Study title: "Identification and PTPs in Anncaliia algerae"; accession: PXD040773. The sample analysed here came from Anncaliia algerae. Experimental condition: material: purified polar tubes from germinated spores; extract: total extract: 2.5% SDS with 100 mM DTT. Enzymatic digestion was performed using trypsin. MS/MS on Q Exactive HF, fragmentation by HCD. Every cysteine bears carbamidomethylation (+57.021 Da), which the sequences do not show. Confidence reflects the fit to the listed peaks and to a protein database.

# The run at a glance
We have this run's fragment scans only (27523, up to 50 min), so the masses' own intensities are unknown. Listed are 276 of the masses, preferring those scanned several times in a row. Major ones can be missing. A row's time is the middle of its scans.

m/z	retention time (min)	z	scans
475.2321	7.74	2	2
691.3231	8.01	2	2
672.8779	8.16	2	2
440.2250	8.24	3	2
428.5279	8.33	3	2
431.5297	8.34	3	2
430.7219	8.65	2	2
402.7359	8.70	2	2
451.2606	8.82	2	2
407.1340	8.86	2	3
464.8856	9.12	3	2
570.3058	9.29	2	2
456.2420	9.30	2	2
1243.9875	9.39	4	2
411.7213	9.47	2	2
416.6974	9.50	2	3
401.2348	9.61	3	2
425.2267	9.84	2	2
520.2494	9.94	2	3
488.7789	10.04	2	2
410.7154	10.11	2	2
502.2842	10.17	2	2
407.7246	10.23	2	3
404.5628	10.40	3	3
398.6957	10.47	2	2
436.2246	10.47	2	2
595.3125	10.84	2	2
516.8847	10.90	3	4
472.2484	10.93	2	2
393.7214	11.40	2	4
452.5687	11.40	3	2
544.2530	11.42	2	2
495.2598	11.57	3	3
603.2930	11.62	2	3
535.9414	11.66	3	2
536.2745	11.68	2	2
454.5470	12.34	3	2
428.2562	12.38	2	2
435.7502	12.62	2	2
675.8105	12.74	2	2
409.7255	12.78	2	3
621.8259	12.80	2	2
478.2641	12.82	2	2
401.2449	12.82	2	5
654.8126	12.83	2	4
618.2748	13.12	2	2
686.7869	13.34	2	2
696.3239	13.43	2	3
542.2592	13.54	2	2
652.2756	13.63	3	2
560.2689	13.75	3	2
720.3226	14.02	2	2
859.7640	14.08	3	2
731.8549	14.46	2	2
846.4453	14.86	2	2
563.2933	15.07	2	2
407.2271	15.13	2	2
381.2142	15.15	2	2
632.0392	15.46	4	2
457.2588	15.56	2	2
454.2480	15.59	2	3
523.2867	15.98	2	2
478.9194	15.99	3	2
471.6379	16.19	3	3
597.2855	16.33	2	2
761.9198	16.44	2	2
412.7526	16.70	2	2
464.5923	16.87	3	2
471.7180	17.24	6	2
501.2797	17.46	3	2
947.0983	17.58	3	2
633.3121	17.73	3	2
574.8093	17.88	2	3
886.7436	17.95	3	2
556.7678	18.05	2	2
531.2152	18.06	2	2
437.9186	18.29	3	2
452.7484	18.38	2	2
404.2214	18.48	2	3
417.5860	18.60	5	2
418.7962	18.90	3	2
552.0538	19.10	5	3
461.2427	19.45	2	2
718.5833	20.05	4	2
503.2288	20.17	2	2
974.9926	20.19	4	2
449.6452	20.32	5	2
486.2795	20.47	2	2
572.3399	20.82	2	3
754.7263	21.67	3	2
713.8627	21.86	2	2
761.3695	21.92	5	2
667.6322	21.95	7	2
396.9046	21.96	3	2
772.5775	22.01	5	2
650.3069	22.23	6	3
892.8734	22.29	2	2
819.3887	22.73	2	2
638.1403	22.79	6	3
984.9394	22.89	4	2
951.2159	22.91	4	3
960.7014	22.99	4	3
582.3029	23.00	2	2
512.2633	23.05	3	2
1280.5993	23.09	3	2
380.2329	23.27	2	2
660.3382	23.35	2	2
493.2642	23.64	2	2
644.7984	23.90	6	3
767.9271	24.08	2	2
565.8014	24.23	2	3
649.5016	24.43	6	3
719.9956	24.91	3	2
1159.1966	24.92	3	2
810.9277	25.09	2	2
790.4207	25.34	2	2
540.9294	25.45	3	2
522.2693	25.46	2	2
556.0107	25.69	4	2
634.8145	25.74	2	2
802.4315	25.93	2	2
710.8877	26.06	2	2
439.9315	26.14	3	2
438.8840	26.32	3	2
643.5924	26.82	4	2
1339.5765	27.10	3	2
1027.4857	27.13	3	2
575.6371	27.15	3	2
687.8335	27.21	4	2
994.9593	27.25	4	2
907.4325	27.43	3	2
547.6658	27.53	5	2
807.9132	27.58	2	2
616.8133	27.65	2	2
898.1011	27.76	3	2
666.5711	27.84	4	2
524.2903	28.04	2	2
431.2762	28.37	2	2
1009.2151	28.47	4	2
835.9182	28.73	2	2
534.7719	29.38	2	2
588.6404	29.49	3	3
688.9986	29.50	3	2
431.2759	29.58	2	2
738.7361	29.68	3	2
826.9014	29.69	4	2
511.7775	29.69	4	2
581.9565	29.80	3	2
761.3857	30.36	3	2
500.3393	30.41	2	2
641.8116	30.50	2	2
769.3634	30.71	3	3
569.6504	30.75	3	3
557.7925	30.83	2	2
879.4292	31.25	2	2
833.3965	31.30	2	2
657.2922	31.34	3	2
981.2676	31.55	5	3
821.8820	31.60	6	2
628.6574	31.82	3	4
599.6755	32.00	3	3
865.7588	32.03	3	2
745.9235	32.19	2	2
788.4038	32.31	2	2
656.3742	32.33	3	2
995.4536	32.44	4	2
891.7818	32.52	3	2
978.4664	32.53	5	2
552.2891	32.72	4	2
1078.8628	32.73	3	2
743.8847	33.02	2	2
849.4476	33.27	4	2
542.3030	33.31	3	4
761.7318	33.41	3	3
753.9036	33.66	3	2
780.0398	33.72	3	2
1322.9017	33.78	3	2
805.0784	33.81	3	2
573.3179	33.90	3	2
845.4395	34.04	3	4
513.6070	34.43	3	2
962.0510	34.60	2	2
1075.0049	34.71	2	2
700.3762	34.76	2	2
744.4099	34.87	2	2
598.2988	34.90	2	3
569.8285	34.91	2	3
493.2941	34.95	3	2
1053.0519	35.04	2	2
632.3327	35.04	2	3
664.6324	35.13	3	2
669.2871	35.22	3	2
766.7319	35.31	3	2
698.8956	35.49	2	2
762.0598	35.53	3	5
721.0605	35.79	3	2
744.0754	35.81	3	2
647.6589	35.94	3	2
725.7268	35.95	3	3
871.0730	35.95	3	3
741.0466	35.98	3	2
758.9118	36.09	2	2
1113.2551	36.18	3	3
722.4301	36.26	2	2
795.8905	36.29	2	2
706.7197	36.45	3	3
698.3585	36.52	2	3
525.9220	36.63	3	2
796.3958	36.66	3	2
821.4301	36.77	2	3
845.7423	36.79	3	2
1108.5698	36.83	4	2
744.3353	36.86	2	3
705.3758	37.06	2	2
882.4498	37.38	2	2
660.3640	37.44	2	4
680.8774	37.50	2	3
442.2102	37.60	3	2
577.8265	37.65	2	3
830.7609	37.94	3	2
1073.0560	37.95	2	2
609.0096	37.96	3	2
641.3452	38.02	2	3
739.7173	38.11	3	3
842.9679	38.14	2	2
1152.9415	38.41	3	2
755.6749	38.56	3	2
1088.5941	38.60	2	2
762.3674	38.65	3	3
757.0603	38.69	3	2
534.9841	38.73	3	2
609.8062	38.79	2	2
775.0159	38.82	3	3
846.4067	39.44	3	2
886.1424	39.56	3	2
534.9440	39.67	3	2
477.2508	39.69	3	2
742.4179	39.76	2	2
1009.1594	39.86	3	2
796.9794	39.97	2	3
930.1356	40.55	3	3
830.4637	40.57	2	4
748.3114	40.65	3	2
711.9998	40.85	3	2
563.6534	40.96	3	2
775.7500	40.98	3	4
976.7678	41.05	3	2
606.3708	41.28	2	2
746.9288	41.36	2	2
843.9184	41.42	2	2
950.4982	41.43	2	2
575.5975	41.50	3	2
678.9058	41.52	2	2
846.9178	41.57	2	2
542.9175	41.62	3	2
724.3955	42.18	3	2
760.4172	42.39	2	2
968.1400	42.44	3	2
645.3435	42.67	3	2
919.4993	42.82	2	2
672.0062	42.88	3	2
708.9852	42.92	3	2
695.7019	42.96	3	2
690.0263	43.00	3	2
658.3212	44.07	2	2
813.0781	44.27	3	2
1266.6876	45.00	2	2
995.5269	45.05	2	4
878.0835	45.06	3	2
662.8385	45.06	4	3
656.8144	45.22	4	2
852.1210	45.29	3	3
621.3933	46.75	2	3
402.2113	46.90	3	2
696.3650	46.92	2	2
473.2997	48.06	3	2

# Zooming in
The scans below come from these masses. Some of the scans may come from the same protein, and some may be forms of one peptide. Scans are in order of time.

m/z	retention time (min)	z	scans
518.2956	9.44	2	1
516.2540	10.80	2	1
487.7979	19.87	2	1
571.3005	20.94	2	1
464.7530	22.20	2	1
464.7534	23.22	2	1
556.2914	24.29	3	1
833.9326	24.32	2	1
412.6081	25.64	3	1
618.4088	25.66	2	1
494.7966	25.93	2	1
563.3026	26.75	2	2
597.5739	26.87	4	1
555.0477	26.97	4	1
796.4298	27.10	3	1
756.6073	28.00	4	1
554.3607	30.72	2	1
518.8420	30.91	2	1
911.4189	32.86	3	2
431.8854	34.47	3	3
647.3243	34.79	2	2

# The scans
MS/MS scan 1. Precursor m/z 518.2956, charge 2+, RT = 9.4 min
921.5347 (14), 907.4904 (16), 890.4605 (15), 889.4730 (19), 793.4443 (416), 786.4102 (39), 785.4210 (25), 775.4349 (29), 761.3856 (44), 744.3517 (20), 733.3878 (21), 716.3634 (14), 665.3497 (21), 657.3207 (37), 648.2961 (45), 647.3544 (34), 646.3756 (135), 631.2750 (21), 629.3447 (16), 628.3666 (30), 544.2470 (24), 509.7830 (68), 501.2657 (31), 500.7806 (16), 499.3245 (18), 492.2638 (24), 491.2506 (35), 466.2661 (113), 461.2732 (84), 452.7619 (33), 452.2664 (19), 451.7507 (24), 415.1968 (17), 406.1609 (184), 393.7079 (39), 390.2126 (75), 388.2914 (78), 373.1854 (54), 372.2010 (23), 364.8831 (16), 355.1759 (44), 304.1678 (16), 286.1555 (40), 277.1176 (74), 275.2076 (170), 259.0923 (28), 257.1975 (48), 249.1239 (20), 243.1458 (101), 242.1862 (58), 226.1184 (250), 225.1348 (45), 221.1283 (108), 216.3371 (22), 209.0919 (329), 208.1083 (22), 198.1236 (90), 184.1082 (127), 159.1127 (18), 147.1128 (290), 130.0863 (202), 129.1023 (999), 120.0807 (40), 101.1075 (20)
Identified fragments: 101.1075 -> imm. K, 120.0807 -> imm. F, 129.1023 -> y1-H2O, 130.0863 -> y1-NH3, 147.1128 -> y1, 225.1348 -> b2-H2O, 226.1184 -> b2-NH3, 242.1862 -> internal-IK, 243.1458 -> b2, 249.1239 -> internal-FE-CO, 257.1975 -> y2-H2O, 259.0923 -> internal-EE, 275.2076 -> y2, 277.1176 -> internal-FE, 372.2010 -> b3-H2O, 373.1854 -> b3-NH3, 388.2914 -> y3, 390.2126 -> b3, 406.1609 -> internal-FEE, 452.2664 -> y7-H2O 2+, 452.7619 -> y7-NH3 2+, 461.2732 -> y7 2+, 499.3245 -> y4-H2O, 509.7830 -> p-NH3 2+, 628.3666 -> y5-H2O, 629.3447 -> y5-NH3, 631.2750 -> b5-NH3, 646.3756 -> y5, 648.2961 -> b5, 733.3878 -> a6, 744.3517 -> b6-NH3, 761.3856 -> b6, 775.4349 -> y6-H2O, 793.4443 -> y6, 889.4730 -> b7, 921.5347 -> y7
Top hit: NKFEEIKK (prob. 95%)
Protein: Tr-type G domain-containing protein (H312_02492, A0A059EYL3)

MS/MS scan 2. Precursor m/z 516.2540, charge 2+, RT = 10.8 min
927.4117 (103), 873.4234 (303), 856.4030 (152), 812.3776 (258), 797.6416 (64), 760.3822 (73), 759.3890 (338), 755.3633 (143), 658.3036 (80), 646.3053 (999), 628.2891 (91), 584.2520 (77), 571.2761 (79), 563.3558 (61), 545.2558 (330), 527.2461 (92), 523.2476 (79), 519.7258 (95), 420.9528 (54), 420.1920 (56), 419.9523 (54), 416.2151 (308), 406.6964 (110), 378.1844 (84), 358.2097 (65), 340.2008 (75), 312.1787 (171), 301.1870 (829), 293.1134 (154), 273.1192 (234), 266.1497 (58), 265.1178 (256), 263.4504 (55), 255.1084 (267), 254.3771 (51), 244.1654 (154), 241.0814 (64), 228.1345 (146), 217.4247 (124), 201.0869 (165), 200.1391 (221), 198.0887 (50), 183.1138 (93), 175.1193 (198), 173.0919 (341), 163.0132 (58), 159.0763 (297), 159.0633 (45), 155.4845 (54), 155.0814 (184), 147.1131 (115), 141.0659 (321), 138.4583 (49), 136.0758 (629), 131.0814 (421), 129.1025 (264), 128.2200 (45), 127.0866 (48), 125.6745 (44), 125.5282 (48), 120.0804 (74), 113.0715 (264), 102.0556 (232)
Identified fragments: 102.0556 -> imm. E, 127.0866 -> internal-GP-CO, 129.1025 -> y1-H2O, 131.0814 -> a2, 141.0659 -> b2-H2O, 147.1131 -> y1, 155.0814 -> internal-GP, 159.0763 -> b2, 200.1391 -> internal-NL-CO, 228.1345 -> internal-NL, 244.1654 -> y2, 255.1084 -> b3-H2O, 273.1192 -> b3, 301.1870 -> y3, 416.2151 -> y4, 527.2461 -> y5-H2O, 545.2558 -> y5, 628.2891 -> y6-H2O, 646.3053 -> y6, 759.3890 -> y7, 856.4030 -> y8-NH3, 873.4234 -> y8
Top hit: GTNLTEDGPK (prob. 99%)
Protein: Tr-type G domain-containing protein (H312_02492, A0A059EYL3)

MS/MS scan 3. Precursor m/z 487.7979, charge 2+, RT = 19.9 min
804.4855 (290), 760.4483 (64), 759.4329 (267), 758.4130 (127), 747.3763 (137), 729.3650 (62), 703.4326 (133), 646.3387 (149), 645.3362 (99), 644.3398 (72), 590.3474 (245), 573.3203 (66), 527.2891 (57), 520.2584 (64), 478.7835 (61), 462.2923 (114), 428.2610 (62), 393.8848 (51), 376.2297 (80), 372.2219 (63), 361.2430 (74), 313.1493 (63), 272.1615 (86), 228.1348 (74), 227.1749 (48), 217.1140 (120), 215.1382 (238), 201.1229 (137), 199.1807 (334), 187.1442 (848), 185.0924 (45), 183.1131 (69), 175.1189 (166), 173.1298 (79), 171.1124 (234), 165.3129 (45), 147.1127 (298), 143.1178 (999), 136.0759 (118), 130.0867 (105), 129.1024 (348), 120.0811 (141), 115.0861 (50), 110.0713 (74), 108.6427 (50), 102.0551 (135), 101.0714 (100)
Identified fragments: 101.0714 -> imm. Q, 129.1024 -> y1-H2O, 130.0867 -> y1-NH3, 143.1178 -> a2, 147.1127 -> y1, 171.1124 -> b2, 272.1615 -> b3, 361.2430 -> y3, 462.2923 -> y4, 478.7835 -> p-H2O 2+, 573.3203 -> y5-NH3, 590.3474 -> y5, 703.4326 -> y6, 804.4855 -> y7
Top hit: GITIQTTLK (prob. 99%)
Protein: Tr-type G domain-containing protein (H312_02492, A0A059EYL3)

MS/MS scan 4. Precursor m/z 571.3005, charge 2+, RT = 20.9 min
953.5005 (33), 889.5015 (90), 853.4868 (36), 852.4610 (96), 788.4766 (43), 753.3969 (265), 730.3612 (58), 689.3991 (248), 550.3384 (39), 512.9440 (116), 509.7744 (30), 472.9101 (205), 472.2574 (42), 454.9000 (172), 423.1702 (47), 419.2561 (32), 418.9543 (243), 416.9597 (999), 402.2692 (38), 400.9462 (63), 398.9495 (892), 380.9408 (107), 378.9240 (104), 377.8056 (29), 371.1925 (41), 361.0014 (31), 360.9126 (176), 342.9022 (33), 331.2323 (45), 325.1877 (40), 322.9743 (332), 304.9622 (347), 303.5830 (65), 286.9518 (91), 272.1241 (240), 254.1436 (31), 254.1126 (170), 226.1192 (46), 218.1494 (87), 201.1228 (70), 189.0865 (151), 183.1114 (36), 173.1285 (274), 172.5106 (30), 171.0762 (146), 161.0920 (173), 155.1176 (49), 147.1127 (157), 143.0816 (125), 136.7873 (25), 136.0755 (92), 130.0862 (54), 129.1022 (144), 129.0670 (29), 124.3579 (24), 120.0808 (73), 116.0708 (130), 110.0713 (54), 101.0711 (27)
Identified fragments: 120.0808 -> imm. F, 129.1022 -> y1-H2O, 130.0862 -> y1-NH3, 147.1127 -> y1, 161.0920 -> a2, 171.0762 -> b2-H2O, 189.0865 -> b2, 201.1228 -> y2-NH3, 218.1494 -> y2, 272.1241 -> b3-H2O, 331.2323 -> y3, 371.1925 -> b4-H2O, 402.2692 -> y4, 423.1702 -> internal-GM(ox)FA, 689.3991 -> y7-CH4SO, 753.3969 -> y7, 852.4610 -> y8, 953.5005 -> y9
Top hit: STTVGM(ox)FALAK (prob. 99%)
Protein: Tr-type G domain-containing protein (H312_02492, A0A059EYL3)

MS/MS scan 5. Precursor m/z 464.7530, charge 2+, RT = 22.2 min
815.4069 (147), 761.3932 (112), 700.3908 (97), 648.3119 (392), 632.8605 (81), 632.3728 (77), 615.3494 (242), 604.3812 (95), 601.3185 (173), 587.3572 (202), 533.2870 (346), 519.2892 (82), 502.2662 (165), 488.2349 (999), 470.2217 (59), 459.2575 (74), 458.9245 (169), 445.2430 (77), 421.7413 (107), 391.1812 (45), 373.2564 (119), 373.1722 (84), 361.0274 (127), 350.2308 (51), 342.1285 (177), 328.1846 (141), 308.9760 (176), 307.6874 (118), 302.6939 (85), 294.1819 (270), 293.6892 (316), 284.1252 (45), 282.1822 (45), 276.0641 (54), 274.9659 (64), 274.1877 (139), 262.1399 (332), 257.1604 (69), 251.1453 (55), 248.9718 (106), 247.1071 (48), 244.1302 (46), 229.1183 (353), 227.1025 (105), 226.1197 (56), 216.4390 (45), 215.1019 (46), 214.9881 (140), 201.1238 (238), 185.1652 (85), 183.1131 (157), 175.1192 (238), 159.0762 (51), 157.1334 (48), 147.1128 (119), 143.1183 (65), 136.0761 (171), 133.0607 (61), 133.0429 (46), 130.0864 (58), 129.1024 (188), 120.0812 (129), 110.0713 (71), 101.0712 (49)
Identified fragments: 129.1024 -> y1-H2O, 130.0864 -> y1-NH3, 147.1128 -> y1, 201.1238 -> a2, 229.1183 -> b2, 244.1302 -> y2-H2O, 262.1399 -> y2, 328.1846 -> b3, 342.1285 -> internal-PED, 373.1722 -> y3-H2O, 391.1812 -> y3, 470.2217 -> y4-H2O, 488.2349 -> y4, 601.3185 -> y5, 700.3908 -> y6, 815.4069 -> y7
Top hit: LDVLPEDK (prob. 99%)
Protein: Tr-type G domain-containing protein (H312_02492, A0A059EYL3)

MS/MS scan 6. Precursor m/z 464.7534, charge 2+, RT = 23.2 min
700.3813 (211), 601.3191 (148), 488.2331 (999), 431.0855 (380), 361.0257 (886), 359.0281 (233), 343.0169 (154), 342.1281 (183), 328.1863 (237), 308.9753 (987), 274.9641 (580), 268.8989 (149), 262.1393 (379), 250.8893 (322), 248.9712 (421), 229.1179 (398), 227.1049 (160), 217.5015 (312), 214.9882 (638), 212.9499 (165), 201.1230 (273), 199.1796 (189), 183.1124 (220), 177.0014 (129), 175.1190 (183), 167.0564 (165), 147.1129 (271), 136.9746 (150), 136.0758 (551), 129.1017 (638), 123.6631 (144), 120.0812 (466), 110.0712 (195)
Same precursor as scan 5. Shared peaks include scan 5's b2, b3, y1, y2, y4, y5 and y6.
Identified fragments: 129.1017 -> y1-H2O, 147.1129 -> y1, 201.1230 -> a2, 229.1179 -> b2, 262.1393 -> y2, 328.1863 -> b3, 342.1281 -> internal-PED, 488.2331 -> y4, 601.3191 -> y5, 700.3813 -> y6
Top hit: LDVLPEDK (prob. 99%)
Protein: Tr-type G domain-containing protein (H312_02492, A0A059EYL3)

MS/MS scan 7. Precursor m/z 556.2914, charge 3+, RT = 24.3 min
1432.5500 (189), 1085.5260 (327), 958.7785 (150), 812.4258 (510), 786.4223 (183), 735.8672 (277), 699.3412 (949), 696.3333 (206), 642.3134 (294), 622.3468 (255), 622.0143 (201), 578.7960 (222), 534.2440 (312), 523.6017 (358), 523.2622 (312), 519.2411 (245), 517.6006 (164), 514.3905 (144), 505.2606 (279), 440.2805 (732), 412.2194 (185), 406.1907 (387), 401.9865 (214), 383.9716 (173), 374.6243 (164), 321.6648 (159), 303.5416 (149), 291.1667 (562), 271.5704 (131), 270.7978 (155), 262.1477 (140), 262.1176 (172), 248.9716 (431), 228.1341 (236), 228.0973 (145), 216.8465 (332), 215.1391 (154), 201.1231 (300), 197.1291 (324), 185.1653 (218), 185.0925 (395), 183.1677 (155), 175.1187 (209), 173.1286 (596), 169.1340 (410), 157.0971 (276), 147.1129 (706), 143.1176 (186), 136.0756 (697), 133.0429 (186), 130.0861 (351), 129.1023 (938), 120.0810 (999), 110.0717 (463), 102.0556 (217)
Identified fragments: 110.0717 -> imm. H, 129.1023 -> y1-H2O, 130.0861 -> y1-NH3, 133.0429 -> imm. C(cam), 147.1129 -> y1, 169.1340 -> a2, 197.1291 -> b2, 291.1667 -> y3, 321.6648 -> y6 2+, 406.1907 -> y4, 412.2194 -> internal-PSLN, 505.2606 -> y5, 578.7960 -> y11 2+, 622.3468 -> b12-H2O 2+, 642.3134 -> y6, 699.3412 -> y7, 735.8672 -> y14 2+, 812.4258 -> y8, 1085.5260 -> y10
Top hit: VPSLNACIIGHVDSGK (prob. 99%)
Protein: Tr-type G domain-containing protein (H312_02492, A0A059EYL3)

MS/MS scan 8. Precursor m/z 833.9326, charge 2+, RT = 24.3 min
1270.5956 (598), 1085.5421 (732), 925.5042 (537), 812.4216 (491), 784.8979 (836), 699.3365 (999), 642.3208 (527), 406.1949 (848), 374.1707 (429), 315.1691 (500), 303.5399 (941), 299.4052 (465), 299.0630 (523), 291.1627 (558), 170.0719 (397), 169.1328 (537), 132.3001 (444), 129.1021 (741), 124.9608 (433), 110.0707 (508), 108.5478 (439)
Same neutral mass as scan 7, in a different charge state and at about the same time. The peaks in common include that scan's y3, y4, y6, y7, y8 and y10.
Identified fragments: 110.0707 -> imm. H, 129.1021 -> y1-H2O, 169.1328 -> a2, 291.1627 -> y3, 406.1949 -> y4, 642.3208 -> y6, 699.3365 -> y7, 812.4216 -> y8, 925.5042 -> y9, 1085.5421 -> y10, 1270.5956 -> y12
Top hit: VPSLNACIIGHVDSGK (prob. 99%)
Protein: Tr-type G domain-containing protein (H312_02492, A0A059EYL3)

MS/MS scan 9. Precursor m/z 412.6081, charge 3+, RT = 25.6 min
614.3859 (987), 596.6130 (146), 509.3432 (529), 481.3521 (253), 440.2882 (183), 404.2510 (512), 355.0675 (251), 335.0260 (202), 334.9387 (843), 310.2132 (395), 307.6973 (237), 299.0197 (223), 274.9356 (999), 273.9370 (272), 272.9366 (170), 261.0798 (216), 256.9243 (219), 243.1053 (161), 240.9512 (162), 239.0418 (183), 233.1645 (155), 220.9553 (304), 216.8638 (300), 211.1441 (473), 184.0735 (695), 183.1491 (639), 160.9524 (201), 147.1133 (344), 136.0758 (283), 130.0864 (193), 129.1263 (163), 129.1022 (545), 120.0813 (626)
Identified fragments: 129.1022 -> y1-H2O, 130.0864 -> y1-NH3, 147.1133 -> y1, 307.6973 -> y6 2+, 310.2132 -> internal-PIV, 404.2510 -> y4, 481.3521 -> a5, 509.3432 -> b5, 614.3859 -> y6
Top hit: KAPIVIPISGLK (prob. 85%)
Protein: Tr-type G domain-containing protein (H312_02492, A0A059EYL3)

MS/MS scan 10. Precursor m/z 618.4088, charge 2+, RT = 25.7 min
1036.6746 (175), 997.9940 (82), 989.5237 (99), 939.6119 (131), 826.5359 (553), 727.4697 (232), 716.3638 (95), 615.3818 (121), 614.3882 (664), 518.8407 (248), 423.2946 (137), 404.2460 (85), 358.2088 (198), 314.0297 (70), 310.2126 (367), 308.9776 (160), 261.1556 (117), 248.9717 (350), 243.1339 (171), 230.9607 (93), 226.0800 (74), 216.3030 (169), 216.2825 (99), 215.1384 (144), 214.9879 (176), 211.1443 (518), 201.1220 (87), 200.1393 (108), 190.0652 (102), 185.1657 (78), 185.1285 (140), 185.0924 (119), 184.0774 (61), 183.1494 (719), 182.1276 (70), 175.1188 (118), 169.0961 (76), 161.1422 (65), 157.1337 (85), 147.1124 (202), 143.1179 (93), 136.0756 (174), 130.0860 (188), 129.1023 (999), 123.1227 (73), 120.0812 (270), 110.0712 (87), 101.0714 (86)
Same neutral mass as scan 9, at another charge and at about the same time. The peaks in common include that scan's y1, y4 and y6.
Identified fragments: 129.1023 -> y1-H2O, 130.0860 -> y1-NH3, 147.1124 -> y1, 182.1276 -> b2-H2O, 200.1393 -> b2, 310.2126 -> internal-PIV, 404.2460 -> y4, 423.2946 -> internal-PIVI, 518.8407 -> y10 2+, 614.3882 -> y6, 727.4697 -> y7, 826.5359 -> y8, 939.6119 -> y9, 1036.6746 -> y10
Top hit: KAPIVIPISGLK (prob. 99%)
Protein: Tr-type G domain-containing protein (H312_02492, A0A059EYL3)

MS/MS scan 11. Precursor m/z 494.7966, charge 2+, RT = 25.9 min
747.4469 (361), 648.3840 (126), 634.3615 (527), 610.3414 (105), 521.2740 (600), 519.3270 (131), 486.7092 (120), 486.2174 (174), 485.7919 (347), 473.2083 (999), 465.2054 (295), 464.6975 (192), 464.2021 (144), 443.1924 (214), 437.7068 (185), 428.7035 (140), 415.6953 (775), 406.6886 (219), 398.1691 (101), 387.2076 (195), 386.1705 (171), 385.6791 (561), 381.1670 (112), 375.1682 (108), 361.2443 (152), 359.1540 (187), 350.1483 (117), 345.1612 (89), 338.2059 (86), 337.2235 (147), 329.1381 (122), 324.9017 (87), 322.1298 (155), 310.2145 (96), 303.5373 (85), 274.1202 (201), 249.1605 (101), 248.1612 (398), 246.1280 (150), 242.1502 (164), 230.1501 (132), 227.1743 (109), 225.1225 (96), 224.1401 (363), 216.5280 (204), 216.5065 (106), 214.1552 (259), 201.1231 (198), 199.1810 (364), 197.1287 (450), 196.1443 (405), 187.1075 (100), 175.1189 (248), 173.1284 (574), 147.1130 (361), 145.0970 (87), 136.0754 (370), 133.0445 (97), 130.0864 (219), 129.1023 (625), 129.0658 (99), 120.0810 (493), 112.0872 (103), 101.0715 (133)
Identified fragments: 101.0715 -> a1, 129.1023 -> y1-H2O, 130.0864 -> y1-NH3, 133.0445 -> imm. C(cam), 147.1130 -> y1, 214.1552 -> a2, 224.1401 -> b2-H2O, 225.1225 -> b2-NH3, 230.1501 -> y2-H2O, 242.1502 -> b2, 248.1612 -> y2, 337.2235 -> b3-H2O, 338.2059 -> b3-NH3, 361.2443 -> y3, 375.1682 -> internal-CIT, 387.2076 -> internal-IIC, 485.7919 -> p-H2O 2+, 521.2740 -> y4, 610.3414 -> b5-H2O, 634.3615 -> y5, 747.4469 -> y6
Top hit: QLIICITK (prob. 99%)
Protein: Tr-type G domain-containing protein (H312_02492, A0A059EYL3)

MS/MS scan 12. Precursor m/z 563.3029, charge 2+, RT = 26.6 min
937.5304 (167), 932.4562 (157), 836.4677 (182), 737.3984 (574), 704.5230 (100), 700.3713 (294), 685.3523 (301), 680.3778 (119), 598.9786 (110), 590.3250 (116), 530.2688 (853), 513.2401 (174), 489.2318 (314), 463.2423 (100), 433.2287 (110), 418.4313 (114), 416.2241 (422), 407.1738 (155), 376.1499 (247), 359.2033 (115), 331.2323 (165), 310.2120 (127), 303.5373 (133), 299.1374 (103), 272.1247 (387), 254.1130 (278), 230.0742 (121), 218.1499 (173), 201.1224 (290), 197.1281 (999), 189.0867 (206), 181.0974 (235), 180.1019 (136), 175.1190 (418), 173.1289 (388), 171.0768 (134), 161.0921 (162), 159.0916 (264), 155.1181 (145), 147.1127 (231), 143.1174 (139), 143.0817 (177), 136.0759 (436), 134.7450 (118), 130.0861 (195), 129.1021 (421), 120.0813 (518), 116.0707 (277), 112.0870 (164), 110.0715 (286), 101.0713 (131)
Against scan 4, this peptide measures about 16.00 Da lighter. Shared peaks include that scan's b2, y1, y2 and y3. Shifted by that mass: scan 4's y7 to 737.3984, y8 to 836.4677.
Identified fragments: 120.0813 -> imm. F, 129.1021 -> y1-H2O, 130.0861 -> y1-NH3, 147.1127 -> y1, 161.0921 -> a2, 171.0768 -> b2-H2O, 189.0867 -> b2, 201.1224 -> y2-NH3, 218.1499 -> y2, 272.1247 -> b3-H2O, 331.2323 -> y3, 407.1738 -> internal-GMFA, 680.3778 -> y6, 737.3984 -> y7, 836.4677 -> y8
Top hit: STTVGMFALAK (prob. 99%)
Protein: Tr-type G domain-containing protein (H312_02492, A0A059EYL3)

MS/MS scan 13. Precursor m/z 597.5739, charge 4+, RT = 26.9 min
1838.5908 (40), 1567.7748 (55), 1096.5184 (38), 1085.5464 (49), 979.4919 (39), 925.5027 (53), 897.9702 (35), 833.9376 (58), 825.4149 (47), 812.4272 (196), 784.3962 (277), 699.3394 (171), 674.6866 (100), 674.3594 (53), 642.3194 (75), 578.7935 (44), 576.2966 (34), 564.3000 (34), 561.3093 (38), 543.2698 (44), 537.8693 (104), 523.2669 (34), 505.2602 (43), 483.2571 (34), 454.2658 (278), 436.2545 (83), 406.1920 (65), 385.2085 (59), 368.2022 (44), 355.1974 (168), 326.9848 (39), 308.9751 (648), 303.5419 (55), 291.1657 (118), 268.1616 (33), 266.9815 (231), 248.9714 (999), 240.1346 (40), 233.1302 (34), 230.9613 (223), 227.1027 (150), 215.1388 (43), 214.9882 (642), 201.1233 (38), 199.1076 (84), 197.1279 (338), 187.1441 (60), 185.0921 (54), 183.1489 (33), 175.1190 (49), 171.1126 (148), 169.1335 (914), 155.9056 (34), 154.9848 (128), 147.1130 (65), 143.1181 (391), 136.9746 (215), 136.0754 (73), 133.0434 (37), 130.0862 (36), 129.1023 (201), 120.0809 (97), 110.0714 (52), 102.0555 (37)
Compared with scan 7, this peptide measures about 720.41 Da heavier. Shared peaks include scan 7's y3, y4, y5, y6, y7, y8, y10 and y11 2+.
Identified fragments: 102.0555 -> imm. E, 110.0714 -> imm. H, 129.1023 -> y1-H2O, 130.0862 -> y1-NH3, 133.0434 -> imm. C(cam), 143.1181 -> a2, 147.1130 -> y1, 171.1126 -> b2, 268.1616 -> b3, 291.1657 -> y3, 355.1974 -> internal-PEK, 406.1920 -> y4, 454.2658 -> internal-VPEK, 483.2571 -> internal-PSLNA, 505.2602 -> y5, 523.2669 -> y15 3+, 543.2698 -> y10 2+, 578.7935 -> y11 2+, 642.3194 -> y6, 674.3594 -> y19 3+, 699.3394 -> y7, 784.3962 -> y15 2+, 812.4272 -> y8, 825.4149 -> y16-NH3 2+, 833.9376 -> y16 2+, 897.9702 -> y17 2+, 925.5027 -> y9, 1085.5464 -> y10, 1567.7748 -> y15
Top hit: AVPVPEKVPSLNACIIGHVDSGK (prob. 99%)
Protein: Tr-type G domain-containing protein (H312_02492, A0A059EYL3)

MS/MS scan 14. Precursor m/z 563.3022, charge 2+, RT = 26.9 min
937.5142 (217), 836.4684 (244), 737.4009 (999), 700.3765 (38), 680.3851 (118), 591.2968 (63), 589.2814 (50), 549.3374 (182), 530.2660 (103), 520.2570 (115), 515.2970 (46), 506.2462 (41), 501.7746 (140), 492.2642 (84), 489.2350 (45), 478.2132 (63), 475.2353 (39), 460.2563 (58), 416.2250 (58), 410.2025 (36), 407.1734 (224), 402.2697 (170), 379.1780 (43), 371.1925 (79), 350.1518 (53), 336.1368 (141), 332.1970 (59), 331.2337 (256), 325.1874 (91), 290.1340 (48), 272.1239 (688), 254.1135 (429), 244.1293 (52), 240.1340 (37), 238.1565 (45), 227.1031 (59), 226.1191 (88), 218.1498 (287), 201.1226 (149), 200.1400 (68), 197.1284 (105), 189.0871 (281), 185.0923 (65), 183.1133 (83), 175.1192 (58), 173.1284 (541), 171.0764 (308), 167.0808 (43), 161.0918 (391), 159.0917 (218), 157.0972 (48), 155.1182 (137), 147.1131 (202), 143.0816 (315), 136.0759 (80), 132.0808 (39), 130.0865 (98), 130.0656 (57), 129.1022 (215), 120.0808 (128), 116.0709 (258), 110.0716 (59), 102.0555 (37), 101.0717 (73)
Same precursor as scan 12 and at about the same time. Shared peaks include that scan's b2, y1, y2, y3, y6, y7 and y8.
Identified fragments: 120.0808 -> imm. F, 129.1022 -> y1-H2O, 130.0865 -> y1-NH3, 147.1131 -> y1, 157.0972 -> internal-VG, 161.0918 -> a2, 171.0764 -> b2-H2O, 189.0871 -> b2, 200.1400 -> y2-H2O, 201.1226 -> y2-NH3, 218.1498 -> y2, 272.1239 -> b3-H2O, 290.1340 -> b3, 331.2337 -> y3, 332.1970 -> internal-FAL, 336.1368 -> internal-GMF, 350.1518 -> internal-MFA, 371.1925 -> b4-H2O, 402.2697 -> y4, 407.1734 -> internal-GMFA, 460.2563 -> y9-H2O 2+, 549.3374 -> y5, 680.3851 -> y6, 737.4009 -> y7, 836.4684 -> y8, 937.5142 -> y9
Top hit: STTVGMFALAK (prob. 99%)
Protein: Tr-type G domain-containing protein (H312_02492, A0A059EYL3)

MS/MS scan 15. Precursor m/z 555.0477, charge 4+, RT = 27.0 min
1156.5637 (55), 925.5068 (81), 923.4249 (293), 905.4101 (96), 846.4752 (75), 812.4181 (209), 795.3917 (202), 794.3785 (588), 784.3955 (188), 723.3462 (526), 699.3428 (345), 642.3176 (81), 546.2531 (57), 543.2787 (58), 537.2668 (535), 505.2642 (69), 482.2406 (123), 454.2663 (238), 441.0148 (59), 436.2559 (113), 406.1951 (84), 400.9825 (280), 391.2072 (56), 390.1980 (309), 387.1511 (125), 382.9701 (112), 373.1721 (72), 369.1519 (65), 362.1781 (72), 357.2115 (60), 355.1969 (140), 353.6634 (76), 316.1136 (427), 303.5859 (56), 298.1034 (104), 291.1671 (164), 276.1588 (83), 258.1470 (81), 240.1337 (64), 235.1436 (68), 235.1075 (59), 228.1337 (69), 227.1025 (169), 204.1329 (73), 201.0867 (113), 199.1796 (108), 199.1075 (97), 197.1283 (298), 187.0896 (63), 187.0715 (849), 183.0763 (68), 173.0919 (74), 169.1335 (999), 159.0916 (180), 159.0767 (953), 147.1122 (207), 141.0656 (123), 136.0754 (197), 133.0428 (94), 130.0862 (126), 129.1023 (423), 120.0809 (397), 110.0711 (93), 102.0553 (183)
Compared with scan 13, this peptide measures about 170.10 Da lighter. The peaks in common include scan 13's y4, y5, y6, y7, y8, y9, y10 2+ and y15 2+.
Identified fragments: 102.0553 -> imm. E, 110.0711 -> imm. H, 129.1023 -> y1-H2O, 130.0862 -> y1-NH3, 133.0428 -> imm. C(cam), 147.1122 -> y1, 169.1335 -> a2, 197.1283 -> b2, 204.1329 -> y2, 276.1588 -> b5 2+, 291.1671 -> y3, 355.1969 -> internal-PEK, 357.2115 -> internal-EKV, 406.1951 -> y4, 454.2663 -> internal-VPEK, 505.2642 -> y5, 543.2787 -> y10 2+, 642.3176 -> y6, 699.3428 -> y7, 784.3955 -> y15 2+, 795.3917 -> y8-NH3, 812.4181 -> y8, 925.5068 -> y9, 1156.5637 -> y11
Top hit: PVPEKVPSLNACIIGHVDSGK (prob. 98%)
Protein: Tr-type G domain-containing protein (H312_02492, A0A059EYL3)

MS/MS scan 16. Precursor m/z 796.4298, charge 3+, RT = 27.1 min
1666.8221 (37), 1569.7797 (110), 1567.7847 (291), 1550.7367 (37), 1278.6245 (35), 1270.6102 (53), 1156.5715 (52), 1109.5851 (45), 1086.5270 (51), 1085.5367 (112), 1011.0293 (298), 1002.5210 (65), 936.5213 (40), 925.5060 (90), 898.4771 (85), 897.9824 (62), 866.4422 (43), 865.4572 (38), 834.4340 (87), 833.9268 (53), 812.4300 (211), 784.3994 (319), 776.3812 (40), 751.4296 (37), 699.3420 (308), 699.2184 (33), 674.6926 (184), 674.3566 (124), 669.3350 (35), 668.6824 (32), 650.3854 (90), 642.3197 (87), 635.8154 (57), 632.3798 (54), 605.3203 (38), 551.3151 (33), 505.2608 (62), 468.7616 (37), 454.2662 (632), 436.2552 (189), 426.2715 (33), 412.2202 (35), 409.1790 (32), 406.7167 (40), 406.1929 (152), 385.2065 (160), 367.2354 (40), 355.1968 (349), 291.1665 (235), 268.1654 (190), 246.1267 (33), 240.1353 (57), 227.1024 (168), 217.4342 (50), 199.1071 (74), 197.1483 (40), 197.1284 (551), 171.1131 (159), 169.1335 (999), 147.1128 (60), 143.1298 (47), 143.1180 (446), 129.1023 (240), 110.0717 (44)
Same neutral mass as scan 13, at another charge and at about the same time. The peaks in common include scan 13's y7, y8, y9, y10, y15, y15 2+, y16 2+ and y17 2+.
Identified fragments: 110.0717 -> imm. H, 129.1023 -> y1-H2O, 143.1180 -> a2, 147.1128 -> y1, 169.1335 -> internal-VP-CO, 171.1131 -> b2, 197.1284 -> internal-VP, 199.1071 -> internal-PE-CO, 227.1024 -> internal-PE, 268.1654 -> b3, 291.1665 -> y3, 355.1968 -> internal-PEK, 367.2354 -> b4, 406.1929 -> y4, 406.7167 -> y8 2+, 412.2202 -> internal-PSLN, 454.2662 -> internal-VPEK, 505.2608 -> y5, 551.3151 -> internal-PVPEK, 635.8154 -> y12 2+, 642.3197 -> y6, 650.3854 -> internal-PVPEKV, 699.3420 -> y7, 784.3994 -> y15 2+, 812.4300 -> y8, 833.9268 -> y16 2+, 834.4340 -> y16 2+ isotope, 897.9824 -> y17 2+, 898.4771 -> y17 2+ isotope, 925.5060 -> y9, 1002.5210 -> y19-NH3 2+, 1011.0293 -> y19 2+, 1085.5367 -> y10, 1156.5715 -> y11, 1270.6102 -> y12, 1567.7847 -> y15
Top hit: AVPVPEKVPSLNACIIGHVDSGK (prob. 99%)
Protein: Tr-type G domain-containing protein (H312_02492, A0A059EYL3)

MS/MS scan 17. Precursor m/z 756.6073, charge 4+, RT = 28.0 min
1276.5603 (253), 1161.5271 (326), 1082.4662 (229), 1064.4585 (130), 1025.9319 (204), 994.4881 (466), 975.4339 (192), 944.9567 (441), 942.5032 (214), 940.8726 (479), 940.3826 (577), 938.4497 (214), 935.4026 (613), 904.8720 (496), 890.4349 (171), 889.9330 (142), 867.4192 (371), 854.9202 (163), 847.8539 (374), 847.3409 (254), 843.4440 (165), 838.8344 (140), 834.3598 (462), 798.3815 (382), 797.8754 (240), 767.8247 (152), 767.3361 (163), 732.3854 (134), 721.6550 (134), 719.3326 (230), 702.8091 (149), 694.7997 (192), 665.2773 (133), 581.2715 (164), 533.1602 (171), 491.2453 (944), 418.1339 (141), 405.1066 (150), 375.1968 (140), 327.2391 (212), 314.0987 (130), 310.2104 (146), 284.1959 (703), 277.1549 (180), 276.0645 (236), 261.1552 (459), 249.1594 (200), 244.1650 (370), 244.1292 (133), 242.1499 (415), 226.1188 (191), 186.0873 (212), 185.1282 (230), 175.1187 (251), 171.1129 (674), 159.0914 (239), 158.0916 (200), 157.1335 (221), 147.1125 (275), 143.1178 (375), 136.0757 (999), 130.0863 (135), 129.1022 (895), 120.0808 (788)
Identified fragments: 120.0808 -> imm. F, 136.0757 -> imm. Y, 158.0916 -> y1-NH3, 175.1187 -> y1, 375.1968 -> y3, 719.3326 -> y6, 797.8754 -> b14 2+, 798.3815 -> b14 2+ isotope, 834.3598 -> y7, 889.9330 -> b16 2+, 890.4349 -> b16 2+ isotope, 935.4026 -> y8, 1064.4585 -> b9, 1082.4662 -> y9
Top hit: YKTEAENNNKPSFALAYFTDNTEAER (prob. 90%)
Protein: Tr-type G domain-containing protein (H312_02492, A0A059EYL3)

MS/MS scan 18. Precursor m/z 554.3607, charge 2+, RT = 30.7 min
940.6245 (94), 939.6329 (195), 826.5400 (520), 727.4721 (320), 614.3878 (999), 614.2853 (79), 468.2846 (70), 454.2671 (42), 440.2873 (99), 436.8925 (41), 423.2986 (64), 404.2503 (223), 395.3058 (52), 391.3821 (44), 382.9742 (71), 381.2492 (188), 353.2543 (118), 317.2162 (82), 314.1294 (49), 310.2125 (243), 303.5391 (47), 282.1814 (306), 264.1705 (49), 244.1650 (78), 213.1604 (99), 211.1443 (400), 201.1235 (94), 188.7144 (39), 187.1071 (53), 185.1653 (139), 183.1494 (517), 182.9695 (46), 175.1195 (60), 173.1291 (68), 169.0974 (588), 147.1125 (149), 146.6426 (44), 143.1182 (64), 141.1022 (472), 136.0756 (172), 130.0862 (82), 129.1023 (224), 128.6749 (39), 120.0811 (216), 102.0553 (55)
Compared with scan 9, this peptide measures about 128.10 Da lighter. Shared peaks include scan 9's y1, y4 and y6. Moved by the same mass: scan 9's b5 to 381.2492 (b4 here).
Identified fragments: 129.1023 -> y1-H2O, 130.0862 -> y1-NH3, 141.1022 -> a2, 147.1125 -> y1, 169.0974 -> b2, 173.1291 -> internal-IS-CO, 183.1494 -> internal-PI-CO, 185.1653 -> internal-IV-CO, 201.1235 -> internal-IS, 211.1443 -> internal-PI, 213.1604 -> internal-IV, 264.1705 -> b3-H2O, 282.1814 -> b3, 310.2125 -> internal-PIV, 317.2162 -> y3, 353.2543 -> a4, 381.2492 -> b4, 404.2503 -> y4, 423.2986 -> internal-PIVI, 468.2846 -> internal-PISGL, 614.3878 -> y6, 727.4721 -> y7, 826.5400 -> y8, 939.6329 -> y9
Top hit: APIVIPISGLK (prob. 99%)
Protein: Tr-type G domain-containing protein (H312_02492, A0A059EYL3)

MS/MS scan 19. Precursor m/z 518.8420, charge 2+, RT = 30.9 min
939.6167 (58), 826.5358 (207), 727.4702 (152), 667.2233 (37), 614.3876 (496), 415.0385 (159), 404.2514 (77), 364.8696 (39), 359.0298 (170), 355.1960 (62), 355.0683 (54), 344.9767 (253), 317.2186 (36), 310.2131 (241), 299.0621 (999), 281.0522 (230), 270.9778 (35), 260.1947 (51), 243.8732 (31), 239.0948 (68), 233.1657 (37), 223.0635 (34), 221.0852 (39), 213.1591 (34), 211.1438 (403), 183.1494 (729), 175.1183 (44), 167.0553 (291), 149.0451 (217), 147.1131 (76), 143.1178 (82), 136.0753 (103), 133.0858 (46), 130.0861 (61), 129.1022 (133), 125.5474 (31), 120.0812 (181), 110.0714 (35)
Compared with scan 18, this peptide measures about 71.04 Da lighter. The peaks in common include scan 18's y1, y3, y4, y6, y7, y8 and y9. Shifted by that mass: that scan's b3 to 211.1438 (b2 here), b4 to 310.2131 (b3 here).
Identified fragments: 129.1022 -> y1-H2O, 130.0861 -> y1-NH3, 147.1131 -> y1, 183.1494 -> a2, 211.1438 -> b2, 213.1591 -> internal-IV, 260.1947 -> y2, 310.2131 -> b3, 317.2186 -> y3, 355.1960 -> internal-PISG, 404.2514 -> y4, 614.3876 -> y6, 727.4702 -> y7, 826.5358 -> y8, 939.6167 -> y9
Top hit: PIVIPISGLK (prob. 99%)
Protein: Tr-type G domain-containing protein (H312_02492, A0A059EYL3)

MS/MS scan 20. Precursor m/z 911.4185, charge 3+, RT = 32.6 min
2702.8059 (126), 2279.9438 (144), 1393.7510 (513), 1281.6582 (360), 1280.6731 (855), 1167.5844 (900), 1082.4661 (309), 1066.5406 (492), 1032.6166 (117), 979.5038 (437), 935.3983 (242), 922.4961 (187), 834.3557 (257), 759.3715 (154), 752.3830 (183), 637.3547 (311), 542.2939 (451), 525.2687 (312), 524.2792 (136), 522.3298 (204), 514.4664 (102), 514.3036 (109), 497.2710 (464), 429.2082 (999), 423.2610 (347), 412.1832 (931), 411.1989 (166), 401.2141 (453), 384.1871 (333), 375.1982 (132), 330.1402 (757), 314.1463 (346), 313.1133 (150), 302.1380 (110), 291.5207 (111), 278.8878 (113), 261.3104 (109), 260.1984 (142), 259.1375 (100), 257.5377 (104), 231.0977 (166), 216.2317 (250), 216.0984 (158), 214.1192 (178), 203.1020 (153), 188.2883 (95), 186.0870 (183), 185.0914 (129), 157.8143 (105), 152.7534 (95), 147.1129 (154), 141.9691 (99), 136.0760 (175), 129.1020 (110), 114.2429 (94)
Relative to scan 17, the neutral mass is about 291.17 Da lighter. Shared peaks include that scan's y3, y7, y8 and y9.
Identified fragments: 136.0760 -> imm. Y, 203.1020 -> a2, 231.0977 -> b2, 302.1380 -> b3, 375.1982 -> y3, 834.3557 -> y7, 935.3983 -> y8, 1082.4661 -> y9
Top hit: TEAENNNKPSFALAYFTDNTEAER (prob. 90%)
Protein: Tr-type G domain-containing protein (H312_02492, A0A059EYL3)
Probable co-eluting peptide: SGANVILTSGGIDDVYIK/2 at m/z 911.48, with 147.1129 -> y1, 216.0984 -> b3, 260.1984 -> y2, 330.1402 -> b4, 423.2610 -> y3, 429.2082 -> b5, 522.3298 -> y4, 542.2939 -> b6, 637.3547 -> y5, 752.3830 -> y6, 979.5038 -> y9, 1066.5406 -> y10, 1167.5844 -> y11, 1280.6731 -> y12, 1393.7510 -> y13

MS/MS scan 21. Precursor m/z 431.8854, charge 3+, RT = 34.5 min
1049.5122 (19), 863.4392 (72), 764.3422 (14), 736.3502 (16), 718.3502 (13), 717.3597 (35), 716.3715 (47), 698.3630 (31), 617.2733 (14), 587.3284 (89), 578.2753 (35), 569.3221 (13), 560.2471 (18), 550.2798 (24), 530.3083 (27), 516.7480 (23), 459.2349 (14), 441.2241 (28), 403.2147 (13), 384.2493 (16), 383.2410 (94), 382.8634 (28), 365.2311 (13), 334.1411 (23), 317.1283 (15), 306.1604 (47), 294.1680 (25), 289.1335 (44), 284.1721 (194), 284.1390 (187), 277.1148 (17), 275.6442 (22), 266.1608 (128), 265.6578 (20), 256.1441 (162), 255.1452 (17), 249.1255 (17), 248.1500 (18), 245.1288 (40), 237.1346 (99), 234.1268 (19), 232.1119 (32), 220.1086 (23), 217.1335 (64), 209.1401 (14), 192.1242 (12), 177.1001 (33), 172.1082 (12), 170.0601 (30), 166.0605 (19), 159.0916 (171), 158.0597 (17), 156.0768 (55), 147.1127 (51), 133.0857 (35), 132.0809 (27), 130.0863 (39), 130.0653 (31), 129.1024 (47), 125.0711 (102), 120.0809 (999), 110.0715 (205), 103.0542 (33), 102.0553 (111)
Identified fragments: 102.0553 -> imm. E, 110.0715 -> imm. H, 120.0809 -> imm. F, 129.1024 -> y1-H2O, 130.0863 -> y1-NH3, 147.1127 -> y1, 159.0916 -> imm. W, 192.1242 -> y3 2+, 209.1401 -> internal-VH-CO, 217.1335 -> a2, 237.1346 -> internal-VH, 245.1288 -> b2, 256.1441 -> internal-PW-CO, 265.6578 -> y4 2+, 266.1608 -> y2-H2O, 284.1390 -> internal-PW, 284.1721 -> y2, 294.1680 -> y5 2+, 334.1411 -> internal-FEG, 365.2311 -> y3-H2O, 382.8634 -> y9 3+, 383.2410 -> y3, 403.2147 -> a3, 441.2241 -> internal-GFVH, 516.7480 -> y8-NH3 2+, 530.3083 -> y4, 550.2798 -> a4, 560.2471 -> internal-PWFE, 578.2753 -> b4, 587.3284 -> y5, 617.2733 -> internal-PWFEG, 698.3630 -> y6-H2O, 716.3715 -> y6, 736.3502 -> a6, 764.3422 -> b6, 863.4392 -> y7, 1049.5122 -> y8
Top hit: FPWFEGFVHK (prob. 99%)
Protein: Tr-type G domain-containing protein (H312_02492, A0A059EYL3)

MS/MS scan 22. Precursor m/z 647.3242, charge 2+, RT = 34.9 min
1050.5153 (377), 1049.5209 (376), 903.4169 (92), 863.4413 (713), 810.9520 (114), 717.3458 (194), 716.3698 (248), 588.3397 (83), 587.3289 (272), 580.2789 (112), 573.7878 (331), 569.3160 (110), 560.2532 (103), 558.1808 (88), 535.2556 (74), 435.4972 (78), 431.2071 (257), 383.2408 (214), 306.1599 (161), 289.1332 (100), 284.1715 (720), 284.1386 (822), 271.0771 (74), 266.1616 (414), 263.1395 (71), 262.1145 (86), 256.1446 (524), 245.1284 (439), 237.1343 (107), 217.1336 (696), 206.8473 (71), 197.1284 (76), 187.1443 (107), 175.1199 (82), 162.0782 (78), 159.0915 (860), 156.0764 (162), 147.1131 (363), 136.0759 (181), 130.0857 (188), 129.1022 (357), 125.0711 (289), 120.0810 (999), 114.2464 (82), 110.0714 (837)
Same neutral mass as scan 21, at another charge and at about the same time. The peaks in common include that scan's b2, y1, y2, y3, y5, y6, y7 and y8.
Identified fragments: 110.0714 -> imm. H, 120.0810 -> imm. F, 129.1022 -> y1-H2O, 130.0857 -> y1-NH3, 147.1131 -> y1, 159.0915 -> imm. W, 217.1336 -> a2, 237.1343 -> internal-VH, 245.1284 -> b2, 256.1446 -> internal-PW-CO, 266.1616 -> y2-H2O, 284.1386 -> internal-PW, 284.1715 -> y2, 383.2408 -> y3, 431.2071 -> b3, 560.2532 -> internal-PWFE, 573.7878 -> y9 2+, 587.3289 -> y5, 716.3698 -> y6, 863.4413 -> y7, 1049.5209 -> y8, 1050.5153 -> y8 isotope
Top hit: FPWFEGFVHK (prob. 99%)
Protein: Tr-type G domain-containing protein (H312_02492, A0A059EYL3)

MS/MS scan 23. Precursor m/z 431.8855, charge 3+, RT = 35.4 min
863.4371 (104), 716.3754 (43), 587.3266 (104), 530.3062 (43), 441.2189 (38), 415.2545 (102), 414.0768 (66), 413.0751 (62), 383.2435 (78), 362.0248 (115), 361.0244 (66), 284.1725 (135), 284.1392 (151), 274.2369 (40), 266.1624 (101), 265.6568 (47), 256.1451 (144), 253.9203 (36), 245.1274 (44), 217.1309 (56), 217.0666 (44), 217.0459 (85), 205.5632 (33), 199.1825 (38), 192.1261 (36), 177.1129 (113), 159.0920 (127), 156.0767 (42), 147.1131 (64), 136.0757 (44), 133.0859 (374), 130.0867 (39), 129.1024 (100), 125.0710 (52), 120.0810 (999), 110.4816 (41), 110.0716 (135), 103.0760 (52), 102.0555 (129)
The same precursor as scan 21. Recurring here: that scan's y2, y3, y3 2+, y4, y4 2+, y5, y6 and y7.
Identified fragments: 102.0555 -> imm. E, 110.0716 -> imm. H, 120.0810 -> imm. F, 129.1024 -> y1-H2O, 130.0867 -> y1-NH3, 147.1131 -> y1, 159.0920 -> imm. W, 192.1261 -> y3 2+, 217.1309 -> a2, 245.1274 -> b2, 256.1451 -> internal-PW-CO, 265.6568 -> y4 2+, 266.1624 -> y2-H2O, 284.1392 -> internal-PW, 284.1725 -> y2, 383.2435 -> y3, 530.3062 -> y4, 587.3266 -> y5, 716.3754 -> y6, 863.4371 -> y7
Top hit: FPWFEGFVHK (prob. 99%)
Protein: Tr-type G domain-containing protein (H312_02492, A0A059EYL3)

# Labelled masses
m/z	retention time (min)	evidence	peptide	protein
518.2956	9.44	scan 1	NKFEEIKK	Tr-type G domain-containing protein (A0A059EYL3)
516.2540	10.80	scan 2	GTNLTEDGPK	Tr-type G domain-containing protein (A0A059EYL3)
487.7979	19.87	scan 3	GITIQTTLK	Tr-type G domain-containing protein (A0A059EYL3)
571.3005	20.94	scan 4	STTVGM(ox)FALAK	Tr-type G domain-containing protein (A0A059EYL3)
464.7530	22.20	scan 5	LDVLPEDK	Tr-type G domain-containing protein (A0A059EYL3)
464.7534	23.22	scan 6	LDVLPEDK	Tr-type G domain-containing protein (A0A059EYL3)
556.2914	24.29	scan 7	VPSLNACIIGHVDSGK	Tr-type G domain-containing protein (A0A059EYL3)
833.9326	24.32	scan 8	VPSLNACIIGHVDSGK	Tr-type G domain-containing protein (A0A059EYL3)
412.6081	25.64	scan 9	KAPIVIPISGLK	Tr-type G domain-containing protein (A0A059EYL3)
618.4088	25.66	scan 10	KAPIVIPISGLK	Tr-type G domain-containing protein (A0A059EYL3)
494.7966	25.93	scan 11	QLIICITK	Tr-type G domain-containing protein (A0A059EYL3)
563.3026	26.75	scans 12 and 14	STTVGMFALAK	Tr-type G domain-containing protein (A0A059EYL3)
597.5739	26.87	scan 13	AVPVPEKVPSLNACIIGHVDSGK	Tr-type G domain-containing protein (A0A059EYL3)
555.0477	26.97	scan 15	PVPEKVPSLNACIIGHVDSGK	Tr-type G domain-containing protein (A0A059EYL3)
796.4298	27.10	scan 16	AVPVPEKVPSLNACIIGHVDSGK	Tr-type G domain-containing protein (A0A059EYL3)
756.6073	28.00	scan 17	YKTEAENNNKPSFALAYFTDNTEAER	Tr-type G domain-containing protein (A0A059EYL3)
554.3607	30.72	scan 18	APIVIPISGLK	Tr-type G domain-containing protein (A0A059EYL3)
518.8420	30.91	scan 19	PIVIPISGLK	Tr-type G domain-containing protein (A0A059EYL3)
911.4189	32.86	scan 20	TEAENNNKPSFALAYFTDNTEAER	Tr-type G domain-containing protein (A0A059EYL3)
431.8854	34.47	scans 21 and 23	FPWFEGFVHK	Tr-type G domain-containing protein (A0A059EYL3)
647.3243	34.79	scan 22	FPWFEGFVHK	Tr-type G domain-containing protein (A0A059EYL3)

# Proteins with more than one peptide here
- Scans 1, 2, 3, 4, 5, 6, 7, 8, 9, 10, 11, 12, 13, 14, 15, 16, 17, 18, 19, 20, 21, 22 and 23: 15 peptides of Tr-type G domain-containing protein (H312_02492, A0A059EYL3). These scans cover residues 2-35, 46-71, 74-82, 149-164, 167-174 and 187-218 of its 482 residues.